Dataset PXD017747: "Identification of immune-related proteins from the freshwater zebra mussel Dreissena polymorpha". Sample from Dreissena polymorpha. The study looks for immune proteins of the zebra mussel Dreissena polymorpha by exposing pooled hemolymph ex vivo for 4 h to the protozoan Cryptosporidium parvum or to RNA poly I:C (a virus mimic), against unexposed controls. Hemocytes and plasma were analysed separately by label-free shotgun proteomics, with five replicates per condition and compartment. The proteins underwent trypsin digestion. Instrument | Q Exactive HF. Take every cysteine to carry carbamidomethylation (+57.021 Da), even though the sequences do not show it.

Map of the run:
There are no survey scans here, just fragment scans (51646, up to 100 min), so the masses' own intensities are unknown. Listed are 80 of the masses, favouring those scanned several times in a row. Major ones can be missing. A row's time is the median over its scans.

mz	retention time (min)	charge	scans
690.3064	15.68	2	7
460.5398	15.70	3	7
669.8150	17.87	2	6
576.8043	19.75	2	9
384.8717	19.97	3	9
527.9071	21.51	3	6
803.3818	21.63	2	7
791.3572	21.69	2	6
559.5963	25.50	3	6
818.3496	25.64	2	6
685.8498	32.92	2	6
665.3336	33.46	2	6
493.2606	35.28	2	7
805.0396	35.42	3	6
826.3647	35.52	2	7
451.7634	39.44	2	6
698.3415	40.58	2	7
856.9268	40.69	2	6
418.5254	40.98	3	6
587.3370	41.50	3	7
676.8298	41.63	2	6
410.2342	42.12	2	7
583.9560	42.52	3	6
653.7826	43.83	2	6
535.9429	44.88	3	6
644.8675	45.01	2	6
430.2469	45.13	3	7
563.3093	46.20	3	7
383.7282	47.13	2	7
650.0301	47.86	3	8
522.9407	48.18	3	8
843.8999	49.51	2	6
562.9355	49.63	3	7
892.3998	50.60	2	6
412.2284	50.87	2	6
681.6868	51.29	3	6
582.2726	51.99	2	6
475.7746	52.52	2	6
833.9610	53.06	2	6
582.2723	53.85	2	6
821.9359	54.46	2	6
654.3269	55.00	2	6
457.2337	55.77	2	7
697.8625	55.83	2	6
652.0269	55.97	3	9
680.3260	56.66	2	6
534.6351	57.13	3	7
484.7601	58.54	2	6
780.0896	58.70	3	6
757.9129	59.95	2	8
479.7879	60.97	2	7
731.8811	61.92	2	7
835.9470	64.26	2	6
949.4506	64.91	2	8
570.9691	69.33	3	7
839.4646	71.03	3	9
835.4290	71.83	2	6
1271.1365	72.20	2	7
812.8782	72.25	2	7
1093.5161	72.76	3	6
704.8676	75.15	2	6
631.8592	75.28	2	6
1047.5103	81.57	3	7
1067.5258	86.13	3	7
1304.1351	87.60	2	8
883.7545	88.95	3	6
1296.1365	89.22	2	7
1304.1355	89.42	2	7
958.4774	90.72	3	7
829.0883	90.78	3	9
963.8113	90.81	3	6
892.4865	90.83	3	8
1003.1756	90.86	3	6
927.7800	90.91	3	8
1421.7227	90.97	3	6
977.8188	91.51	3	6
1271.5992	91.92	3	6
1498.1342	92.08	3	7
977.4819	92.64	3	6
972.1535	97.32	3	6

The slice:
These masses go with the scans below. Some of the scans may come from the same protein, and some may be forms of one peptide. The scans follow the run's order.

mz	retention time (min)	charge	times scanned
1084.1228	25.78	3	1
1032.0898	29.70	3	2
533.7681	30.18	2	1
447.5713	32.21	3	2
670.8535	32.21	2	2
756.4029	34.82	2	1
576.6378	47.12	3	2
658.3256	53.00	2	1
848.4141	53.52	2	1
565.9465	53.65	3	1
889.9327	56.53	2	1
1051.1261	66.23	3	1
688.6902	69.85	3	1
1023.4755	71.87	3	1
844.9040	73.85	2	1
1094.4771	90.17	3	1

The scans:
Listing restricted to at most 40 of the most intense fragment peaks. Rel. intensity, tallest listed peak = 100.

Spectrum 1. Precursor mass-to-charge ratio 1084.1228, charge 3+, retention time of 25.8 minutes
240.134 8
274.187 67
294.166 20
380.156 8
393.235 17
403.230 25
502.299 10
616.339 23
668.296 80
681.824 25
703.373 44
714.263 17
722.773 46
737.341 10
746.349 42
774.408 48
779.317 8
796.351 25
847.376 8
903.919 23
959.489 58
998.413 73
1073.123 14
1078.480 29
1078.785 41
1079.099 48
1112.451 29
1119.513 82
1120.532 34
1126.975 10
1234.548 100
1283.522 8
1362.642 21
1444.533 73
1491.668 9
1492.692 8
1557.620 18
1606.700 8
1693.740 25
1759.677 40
Possible identities:
- RHVCDQSDNCGDLSDEKDCGQASNVEVR (prob. 0.99)
Assigned peaks:
m/z 274.187: y2
m/z 294.166: b2
m/z 393.235: b3
m/z 403.230: y3
m/z 502.299: y4
m/z 616.339: y5
m/z 668.296: b5
m/z 681.824: y12++
m/z 703.373: y6
m/z 714.263: b12-NH3++
m/z 722.773: b12++
m/z 737.341: y13-H2O++
m/z 746.349: y13++
m/z 774.408: y7
m/z 779.317: b13++
m/z 796.351: b6
m/z 847.376: y15++
m/z 903.919: y16++
m/z 959.489: y9
m/z 998.413: b8
m/z 1112.451: b9
m/z 1119.513: y10
m/z 1126.975: y20++
m/z 1234.548: y11
m/z 1283.522: y23-NH3++
m/z 1362.642: y12
m/z 1444.533: b12
m/z 1491.668: y13
m/z 1557.620: b13
m/z 1606.700: y14
m/z 1693.740: y15
m/z 1759.677: b15

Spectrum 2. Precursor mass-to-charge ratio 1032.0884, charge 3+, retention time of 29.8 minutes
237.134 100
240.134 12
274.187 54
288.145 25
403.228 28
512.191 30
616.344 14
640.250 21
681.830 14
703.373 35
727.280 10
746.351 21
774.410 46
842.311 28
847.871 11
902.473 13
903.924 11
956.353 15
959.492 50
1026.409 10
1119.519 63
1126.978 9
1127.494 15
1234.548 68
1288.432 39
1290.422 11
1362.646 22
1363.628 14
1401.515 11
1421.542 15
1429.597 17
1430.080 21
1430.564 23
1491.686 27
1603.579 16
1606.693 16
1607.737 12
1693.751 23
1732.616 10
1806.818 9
Against scan 1, the neutral mass is about 156.10 Da lighter. The peaks in common include scan 1's y11, y12, y12++, y13, y13++, y15, y16++ and y20++. Moved by the same mass: that scan's b3 to 237.134 (b2 here), b5 to 512.191 (b4 here), b6 to 640.250 (b5 here), b8 to 842.311 (b7 here), b9 to 956.353 (b8 here).
Possible identities:
- HVCDQSDNCGDLSDEKDCGQASNVEVR (prob. 0.99)
Assigned peaks:
m/z 237.134: b2
m/z 274.187: y2
m/z 403.228: y3
m/z 512.191: b4
m/z 616.344: y5
m/z 640.250: b5
m/z 681.830: y12++
m/z 703.373: y6
m/z 727.280: b6
m/z 746.351: y13++
m/z 774.410: y7
m/z 842.311: b7
m/z 902.473: y8
m/z 903.924: y16++
m/z 956.353: b8
m/z 959.492: y9
m/z 1026.409: parent-NH3+++
m/z 1119.519: y10
m/z 1126.978: y20++
m/z 1234.548: y11
m/z 1288.432: b11
m/z 1362.646: y12
m/z 1401.515: b12
m/z 1491.686: y13
m/z 1603.579: b14
m/z 1693.751: y15
m/z 1732.616: b15
m/z 1806.818: y16

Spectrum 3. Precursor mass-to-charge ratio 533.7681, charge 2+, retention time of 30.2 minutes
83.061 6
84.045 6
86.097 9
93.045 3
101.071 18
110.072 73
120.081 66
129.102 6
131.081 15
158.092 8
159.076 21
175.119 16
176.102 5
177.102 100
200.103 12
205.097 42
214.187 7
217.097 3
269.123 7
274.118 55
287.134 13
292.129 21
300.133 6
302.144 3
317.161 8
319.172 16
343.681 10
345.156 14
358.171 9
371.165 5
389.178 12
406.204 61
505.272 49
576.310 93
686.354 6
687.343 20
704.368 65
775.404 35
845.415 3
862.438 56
Possible identities:
- GFSAQAVSGSR (prob. 0.99)
Assigned peaks:
m/z 84.045: imm Q-NH3
m/z 101.071: imm Q
m/z 120.081: imm F
m/z 131.081: int SA-CO
m/z 158.092: y1-NH3
m/z 159.076: int SA
m/z 175.119: y1
m/z 177.102: a2
m/z 200.103: int AQ
m/z 205.097: b2
m/z 269.123: int SAQ-H2O
m/z 274.118: b3-H2O
m/z 287.134: int SAQ
m/z 292.129: b3
m/z 302.144: y3-NH3
m/z 319.172: y3
m/z 343.681: y7-H2O++
m/z 345.156: b4-H2O
m/z 358.171: int SAQA
m/z 389.178: y4-NH3
m/z 406.204: y4
m/z 505.272: y5
m/z 576.310: y6
m/z 686.354: y7-H2O
m/z 687.343: y7-NH3
m/z 704.368: y7
m/z 775.404: y8
m/z 845.415: y9-NH3
m/z 862.438: y9

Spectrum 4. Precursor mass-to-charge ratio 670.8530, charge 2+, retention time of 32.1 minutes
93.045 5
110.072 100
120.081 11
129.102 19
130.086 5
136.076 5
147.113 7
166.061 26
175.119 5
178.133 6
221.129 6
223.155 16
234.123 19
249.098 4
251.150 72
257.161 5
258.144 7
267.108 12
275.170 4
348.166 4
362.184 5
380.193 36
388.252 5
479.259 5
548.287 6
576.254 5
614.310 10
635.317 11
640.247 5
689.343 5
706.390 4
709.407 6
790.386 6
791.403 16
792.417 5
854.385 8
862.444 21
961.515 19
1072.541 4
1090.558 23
Possible identities:
- LHEVAGVSCLQK (prob. 0.99)
Assigned peaks:
m/z 110.072: imm H
m/z 129.102: y1-H2O
m/z 130.086: y1-NH3
m/z 147.113: y1
m/z 223.155: a2
m/z 249.098: int HE-H2O
m/z 251.150: b2
m/z 257.161: y2-H2O
m/z 258.144: y2-NH3
m/z 267.108: int HE
m/z 275.170: y2
m/z 362.184: b3-H2O
m/z 380.193: b3
m/z 388.252: y3
m/z 479.259: b4
m/z 548.287: y4
m/z 614.310: y11++
m/z 635.317: y5
m/z 706.390: b7
m/z 791.403: y7
m/z 862.444: y8
m/z 961.515: y9
m/z 1072.541: y10-H2O
m/z 1090.558: y10

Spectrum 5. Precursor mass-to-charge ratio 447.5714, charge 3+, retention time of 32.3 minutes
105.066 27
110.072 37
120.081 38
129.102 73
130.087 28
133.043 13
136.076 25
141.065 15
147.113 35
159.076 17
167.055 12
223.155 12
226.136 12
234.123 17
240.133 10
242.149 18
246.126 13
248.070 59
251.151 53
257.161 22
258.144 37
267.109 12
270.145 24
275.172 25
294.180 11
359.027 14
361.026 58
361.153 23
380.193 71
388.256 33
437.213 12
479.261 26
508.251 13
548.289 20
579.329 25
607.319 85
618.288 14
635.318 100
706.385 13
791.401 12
Same neutral mass as scan 4, at another charge and at about the same time. Shared peaks include scan 4's b4, b7, y1, y2, y3, y4, y5 and y7.
Possible identities:
- LHEVAGVSCLQK (prob. 0.99)
Assigned peaks:
m/z 110.072: imm H
m/z 129.102: y1-H2O
m/z 130.087: y1-NH3
m/z 133.043: imm C(cam)
m/z 147.113: y1
m/z 223.155: a2
m/z 240.133: b4++
m/z 242.149: int LQ
m/z 248.070: int SC
m/z 251.151: b2
m/z 257.161: y2-H2O
m/z 258.144: y2-NH3
m/z 267.109: int HE
m/z 275.172: y2
m/z 361.153: int SCL
m/z 380.193: b3
m/z 388.256: y3
m/z 437.213: int HEVA
m/z 479.261: b4
m/z 548.289: y4
m/z 579.329: a6
m/z 607.319: b6
m/z 618.288: y5-NH3
m/z 635.318: y5
m/z 706.385: b7
m/z 791.401: y7

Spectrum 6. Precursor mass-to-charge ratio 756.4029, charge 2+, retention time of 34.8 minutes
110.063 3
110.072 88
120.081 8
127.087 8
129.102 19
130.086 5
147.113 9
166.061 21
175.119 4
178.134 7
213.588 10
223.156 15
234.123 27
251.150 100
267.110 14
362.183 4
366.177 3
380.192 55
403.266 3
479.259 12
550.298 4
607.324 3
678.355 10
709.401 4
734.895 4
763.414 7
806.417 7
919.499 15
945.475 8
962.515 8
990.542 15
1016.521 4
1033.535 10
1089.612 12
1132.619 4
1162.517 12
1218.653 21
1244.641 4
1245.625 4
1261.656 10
Possible identities: unknown

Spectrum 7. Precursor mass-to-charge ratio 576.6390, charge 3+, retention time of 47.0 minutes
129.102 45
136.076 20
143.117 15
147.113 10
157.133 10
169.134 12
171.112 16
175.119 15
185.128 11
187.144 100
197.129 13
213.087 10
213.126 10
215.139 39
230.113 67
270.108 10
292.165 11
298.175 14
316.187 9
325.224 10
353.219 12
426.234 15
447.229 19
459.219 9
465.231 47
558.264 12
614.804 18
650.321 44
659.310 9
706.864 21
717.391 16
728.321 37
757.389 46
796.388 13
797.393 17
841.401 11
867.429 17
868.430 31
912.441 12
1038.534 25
Possible identities:
- TLTIALADGGRPDNTGR (prob. 0.99)
Assigned peaks:
m/z 157.133: int IA-CO
m/z 175.119: y1
m/z 185.128: int IA
m/z 187.144: a2
m/z 197.129: b2-H2O
m/z 213.087: int PD
m/z 215.139: b2
m/z 298.175: b3-H2O
m/z 316.187: b3
m/z 447.229: y4
m/z 465.231: y9++
m/z 558.264: y11++
m/z 614.804: y12++
m/z 650.321: y13++
m/z 659.310: y6
m/z 706.864: y14++
m/z 757.389: y15++
m/z 797.393: y7-H2O

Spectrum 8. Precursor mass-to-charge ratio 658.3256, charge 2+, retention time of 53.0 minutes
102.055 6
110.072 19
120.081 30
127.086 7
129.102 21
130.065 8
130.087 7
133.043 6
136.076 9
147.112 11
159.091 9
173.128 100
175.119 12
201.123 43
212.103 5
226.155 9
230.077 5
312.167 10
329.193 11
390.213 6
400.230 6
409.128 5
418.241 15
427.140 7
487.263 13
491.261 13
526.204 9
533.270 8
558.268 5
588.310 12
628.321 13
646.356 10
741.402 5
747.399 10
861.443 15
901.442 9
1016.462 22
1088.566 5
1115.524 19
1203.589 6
Possible identities:
- SIVDCIHTGWK (prob. 0.99)
Assigned peaks:
m/z 110.072: imm H
m/z 129.102: y1-H2O
m/z 130.087: y1-NH3
m/z 133.043: imm C(cam)
m/z 147.112: y1
m/z 159.091: imm W
m/z 173.128: a2
m/z 201.123: b2
m/z 390.213: y3
m/z 491.261: y4
m/z 526.204: int DCIH
m/z 558.268: y9++
m/z 628.321: y5
m/z 741.402: y6
m/z 901.442: y7
m/z 1016.462: y8
m/z 1115.524: y9

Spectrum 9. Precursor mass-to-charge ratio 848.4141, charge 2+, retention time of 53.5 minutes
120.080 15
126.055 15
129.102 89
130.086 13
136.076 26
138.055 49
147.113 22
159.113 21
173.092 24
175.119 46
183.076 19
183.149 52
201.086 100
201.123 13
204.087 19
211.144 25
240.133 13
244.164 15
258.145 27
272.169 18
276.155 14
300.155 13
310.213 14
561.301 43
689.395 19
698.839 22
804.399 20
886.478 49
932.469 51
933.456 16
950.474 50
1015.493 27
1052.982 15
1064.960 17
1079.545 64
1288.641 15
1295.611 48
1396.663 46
Possible identities:
- EAVTSEFGADKWVEK (prob. 0.99)
Assigned peaks:
m/z 120.080: imm F
m/z 129.102: y1-H2O
m/z 130.086: y1-NH3
m/z 147.113: y1
m/z 173.092: a2
m/z 183.076: b2-H2O
m/z 201.086: b2
m/z 201.123: int VT
m/z 258.145: y2-H2O
m/z 276.155: y2
m/z 300.155: b3
m/z 561.301: y4
m/z 689.395: y5
m/z 698.839: y12++
m/z 932.469: y8
m/z 1079.545: y9
m/z 1295.611: y11
m/z 1396.663: y12

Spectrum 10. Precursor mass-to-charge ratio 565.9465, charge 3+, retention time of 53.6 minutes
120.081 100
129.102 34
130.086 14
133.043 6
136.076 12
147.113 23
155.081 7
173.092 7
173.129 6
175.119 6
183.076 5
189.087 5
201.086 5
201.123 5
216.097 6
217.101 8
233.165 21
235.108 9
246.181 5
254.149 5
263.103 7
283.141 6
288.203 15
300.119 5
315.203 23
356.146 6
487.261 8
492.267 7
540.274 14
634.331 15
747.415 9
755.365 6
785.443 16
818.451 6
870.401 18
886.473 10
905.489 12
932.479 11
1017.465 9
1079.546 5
Same neutral mass as scan 9, in a different charge state and at about the same time. The peaks in common include scan 9's b2, y1, y8 and y9.
Possible identities:
- EAVTSEFGADKWVEK (prob. 0.90)
Assigned peaks:
m/z 120.081: imm F
m/z 129.102: y1-H2O
m/z 130.086: y1-NH3
m/z 147.113: y1
m/z 173.092: a2
m/z 183.076: b2-H2O
m/z 201.086: b2
m/z 540.274: y9++
m/z 932.479: y8
m/z 1079.546: y9
Another precursor seems to contribute: IFDYYNPAK [z=2] - y3 315.203, y6 755.365, y7 870.401, y8 1017.465

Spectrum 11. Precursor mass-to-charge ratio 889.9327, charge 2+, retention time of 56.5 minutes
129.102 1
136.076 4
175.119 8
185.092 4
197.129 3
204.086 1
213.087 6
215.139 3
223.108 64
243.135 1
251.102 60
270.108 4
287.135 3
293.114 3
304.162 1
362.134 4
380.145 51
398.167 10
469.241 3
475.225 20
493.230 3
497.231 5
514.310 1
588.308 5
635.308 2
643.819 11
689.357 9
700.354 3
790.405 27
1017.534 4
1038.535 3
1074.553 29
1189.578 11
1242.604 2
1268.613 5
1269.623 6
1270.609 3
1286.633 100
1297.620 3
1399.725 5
Possible identities:
- SYELPDGQVTTIGNER (prob. 0.75)
Assigned peaks:
m/z 136.076: imm Y
m/z 175.119: y1
m/z 185.092: int PD-CO
m/z 197.129: int TI-H2O
m/z 213.087: int PD
m/z 215.139: int TI
m/z 223.108: a2
m/z 243.135: int EL
m/z 251.102: b2
m/z 270.108: int PDG
m/z 287.135: y2-NH3
m/z 293.114: int YE
m/z 304.162: y2
m/z 362.134: b3-H2O
m/z 380.145: b3
m/z 398.167: int PDGQ
m/z 475.225: y4
m/z 493.230: b4
m/z 588.308: y5
m/z 635.308: y12-NH3++
m/z 643.819: y12++
m/z 689.357: y6
m/z 700.354: y13++
m/z 790.405: y7
m/z 1017.534: y9
m/z 1074.553: y10
m/z 1189.578: y11
m/z 1268.613: y12-H2O
m/z 1269.623: y12-H2O M+1
m/z 1286.633: y12
m/z 1399.725: y13

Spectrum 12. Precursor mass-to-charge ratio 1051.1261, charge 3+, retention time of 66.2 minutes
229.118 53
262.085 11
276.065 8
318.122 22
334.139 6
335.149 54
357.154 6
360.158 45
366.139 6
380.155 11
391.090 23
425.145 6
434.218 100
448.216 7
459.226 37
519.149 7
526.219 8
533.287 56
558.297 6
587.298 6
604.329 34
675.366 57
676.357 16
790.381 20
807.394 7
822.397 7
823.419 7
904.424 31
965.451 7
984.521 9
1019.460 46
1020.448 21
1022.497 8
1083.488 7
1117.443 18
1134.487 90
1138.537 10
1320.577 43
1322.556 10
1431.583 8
Possible identities:
- VEMVVNNQQGTICDDQWDDNDAAVVCR (prob. 0.99)
Assigned peaks:
m/z 229.118: b2
m/z 276.065: int CD
m/z 318.122: y2-NH3
m/z 335.149: y2
m/z 357.154: int NNQ
m/z 360.158: b3
m/z 391.090: int CDD
m/z 434.218: y3
m/z 459.226: b4
m/z 519.149: int CDDQ
m/z 533.287: y4
m/z 558.297: b5
m/z 587.298: y5-NH3
m/z 604.329: y5
m/z 675.366: y6
m/z 790.381: y7
m/z 904.424: y8
m/z 1019.460: y9
m/z 1117.443: y10-NH3
m/z 1134.487: y10
m/z 1320.577: y11
m/z 1431.583: y12-NH3

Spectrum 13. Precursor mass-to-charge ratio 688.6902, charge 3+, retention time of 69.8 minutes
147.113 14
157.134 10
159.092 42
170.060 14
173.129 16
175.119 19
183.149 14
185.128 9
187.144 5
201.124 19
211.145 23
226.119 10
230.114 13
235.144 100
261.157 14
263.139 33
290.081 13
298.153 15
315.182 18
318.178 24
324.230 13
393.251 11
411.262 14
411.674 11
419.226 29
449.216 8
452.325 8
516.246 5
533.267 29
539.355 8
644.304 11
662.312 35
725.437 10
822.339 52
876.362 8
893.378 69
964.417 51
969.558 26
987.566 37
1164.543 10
Possible identities:
- YVWKPLLSLAACENTGNK (prob. 0.99)
Assigned peaks:
m/z 147.113: y1
m/z 157.134: int LA-CO
m/z 159.092: imm W
m/z 173.129: int LS-CO
m/z 183.149: int PL-CO
m/z 185.128: int LA
m/z 201.124: int LS
m/z 211.145: int PL
m/z 235.144: a2
m/z 261.157: y2
m/z 263.139: b2
m/z 290.081: int CE
m/z 315.182: int WK
m/z 318.178: y3
m/z 324.230: int PLL
m/z 411.262: int PLLS
m/z 411.674: y7++
m/z 419.226: y4
m/z 449.216: b3
m/z 452.325: int KPLL
m/z 516.246: y5-NH3
m/z 533.267: y5
m/z 644.304: y6-H2O
m/z 662.312: y6
m/z 822.339: y7
m/z 876.362: y8-NH3
m/z 893.378: y8
m/z 964.417: y9
m/z 969.558: b8-H2O
m/z 987.566: b8
m/z 1164.543: y11

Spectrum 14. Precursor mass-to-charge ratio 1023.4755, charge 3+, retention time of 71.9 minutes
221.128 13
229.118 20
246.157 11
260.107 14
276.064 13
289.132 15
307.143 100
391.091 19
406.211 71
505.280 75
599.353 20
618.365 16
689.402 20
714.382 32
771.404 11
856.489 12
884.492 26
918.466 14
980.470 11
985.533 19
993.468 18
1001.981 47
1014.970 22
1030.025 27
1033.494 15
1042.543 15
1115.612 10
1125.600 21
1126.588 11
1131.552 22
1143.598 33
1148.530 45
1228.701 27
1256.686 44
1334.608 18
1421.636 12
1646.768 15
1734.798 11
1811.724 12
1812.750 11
Possible identities:
- VEITRN(deam)GLTGTICDDSWDDNDAIVVCK as its M+1 isotope (prob. 0.90)
Assigned peaks:
m/z 229.118: b2
m/z 260.107: int VC
m/z 276.064: int CD
m/z 289.132: y2-H2O
m/z 307.143: y2
m/z 391.091: int CDD
m/z 406.211: y3
m/z 505.280: y4
m/z 599.353: b5
m/z 618.365: y5
m/z 689.402: y6
m/z 714.382: b6
m/z 771.404: b7
m/z 856.489: a8
m/z 884.492: b8
m/z 918.466: y8
m/z 985.533: b9
m/z 1033.494: y9
m/z 1042.543: b10
m/z 1115.612: a11
m/z 1125.600: b11-H2O
m/z 1126.588: b11-NH3
m/z 1143.598: b11
m/z 1148.530: y10
m/z 1256.686: b12
m/z 1334.608: y11
m/z 1421.636: y12
m/z 1646.768: b15
m/z 1811.724: y15

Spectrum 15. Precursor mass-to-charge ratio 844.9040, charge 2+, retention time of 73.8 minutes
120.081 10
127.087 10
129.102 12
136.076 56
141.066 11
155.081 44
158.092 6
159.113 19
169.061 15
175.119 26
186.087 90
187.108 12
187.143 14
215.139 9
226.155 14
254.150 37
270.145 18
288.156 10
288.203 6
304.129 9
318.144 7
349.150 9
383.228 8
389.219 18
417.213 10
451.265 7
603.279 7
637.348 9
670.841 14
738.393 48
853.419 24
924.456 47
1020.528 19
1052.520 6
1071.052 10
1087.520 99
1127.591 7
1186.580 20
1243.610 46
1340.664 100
Possible identities:
- ANYPGVYADTWYLR (prob. 0.99)
Assigned peaks:
m/z 127.087: int PG-CO
m/z 136.076: imm Y
m/z 155.081: int PG
m/z 158.092: a2
m/z 169.061: b2-NH3
m/z 175.119: y1
m/z 186.087: b2
m/z 254.150: int PGV
m/z 288.203: y2
m/z 318.144: int YPG
m/z 349.150: b3
m/z 417.213: int YPGV
m/z 451.265: y3
m/z 603.279: int PGVYAD
m/z 637.348: y4
m/z 670.841: y11++
m/z 738.393: y5
m/z 853.419: y6
m/z 924.456: y7
m/z 1087.520: y8
m/z 1186.580: y9
m/z 1243.610: y10
m/z 1340.664: y11

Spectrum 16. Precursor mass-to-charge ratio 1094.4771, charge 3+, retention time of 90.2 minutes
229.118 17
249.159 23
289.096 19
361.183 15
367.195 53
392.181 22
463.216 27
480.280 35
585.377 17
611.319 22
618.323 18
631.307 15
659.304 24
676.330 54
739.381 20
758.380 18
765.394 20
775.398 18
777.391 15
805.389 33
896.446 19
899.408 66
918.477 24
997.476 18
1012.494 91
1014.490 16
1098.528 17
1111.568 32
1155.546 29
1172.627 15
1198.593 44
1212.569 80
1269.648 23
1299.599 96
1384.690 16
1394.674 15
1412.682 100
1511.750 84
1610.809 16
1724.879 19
Possible identities:
- YLGEWGVICDDNWDSSDASVICQMLGYK (prob. 0.90)
Assigned peaks:
m/z 249.159: a2
m/z 367.195: y3
m/z 463.216: b4
m/z 480.280: y4
m/z 611.319: y5
m/z 739.381: y6
m/z 777.391: a7
m/z 805.389: b7
m/z 899.408: y7
m/z 918.477: b8
m/z 1012.494: y8
m/z 1111.568: y9
m/z 1198.593: y10
m/z 1269.648: y11
Another precursor seems to contribute: DLYANVVLSGGTTMFSGIADR [z=2] - b2 229.118, y3 361.183, b3 392.181, y6 618.323, b6 676.330, b7 775.398, y9 997.476, y10 1098.528, y11 1155.546, y12 1212.569, y13 1299.599, y14 1412.682, y15 1511.750, y16 1610.809

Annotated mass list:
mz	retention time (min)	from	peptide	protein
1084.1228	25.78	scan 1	RHVCDQSDNCGDLSDEKDCGQASNVEVR	SRCR domain-containing protein (A0A9D4LTW9)
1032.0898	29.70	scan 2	HVCDQSDNCGDLSDEKDCGQASNVEVR	SRCR domain-containing protein (A0A9D4LTW9)
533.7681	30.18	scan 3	GFSAQAVSGSR	SRCR domain-containing protein (A0A9D4LTW9)
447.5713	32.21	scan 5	LHEVAGVSCLQK	SRCR domain-containing protein (A0A9D4LTW9)
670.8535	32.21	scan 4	LHEVAGVSCLQK	SRCR domain-containing protein (A0A9D4LTW9)
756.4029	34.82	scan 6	unknown	-
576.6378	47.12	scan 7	TLTIALADGGRPDNTGR	Alanine--tRNA ligase (A0A9D4DV47)
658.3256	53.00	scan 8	SIVDCIHTGWK	SRCR domain-containing protein (A0A9D4LTW9)
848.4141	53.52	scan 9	EAVTSEFGADKWVEK	Alanine--tRNA ligase (A0A9D4DV47)
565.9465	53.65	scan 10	EAVTSEFGADKWVEK	Alanine--tRNA ligase (A0A9D4DV47)
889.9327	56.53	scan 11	SYELPDGQVTTIGNER (uncertain)	-
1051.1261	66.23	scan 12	VEMVVNNQQGTICDDQWDDNDAAVVCR	SRCR domain-containing protein (A0A9D4LTW9)
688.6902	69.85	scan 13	YVWKPLLSLAACENTGNK	Peptidase S1 domain-containing protein (A0A9D4M8W1)
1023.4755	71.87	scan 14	VEITRN(deam)GLTGTICDDSWDDNDAIVVCK as its M+1 isotope	SRCR domain-containing protein (A0A9D4LTW9)
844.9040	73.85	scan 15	ANYPGVYADTWYLR	Peptidase S1 domain-containing protein (A0A9D4M8W1)
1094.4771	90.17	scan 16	YLGEWGVICDDNWDSSDASVICQMLGYK	SRCR domain-containing protein (A0A9D4LTW9)

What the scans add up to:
- Scans 1, 2, 3, 4, 5, 8, 12, 14 and 16: 8 peptides of SRCR domain-containing protein (DPMN_026702, A0A9D4LTW9). These scans cover residues 21-48, 63-101, 122-132, 138-149, 212-238 and 331-357 of its 406 residues.
- Scans 7, 9 and 10: 2 peptides of Alanine--tRNA ligase (DPMN_169393, A0A9D4DV47). These scans cover residues 144-160 and 749-763 of its 805 residues.
- Scans 13 and 15: 2 peptides of Peptidase S1 domain-containing protein (DPMN_035488, A0A9D4M8W1). These scans cover residues 181-198 and 247-260 of its 267 residues.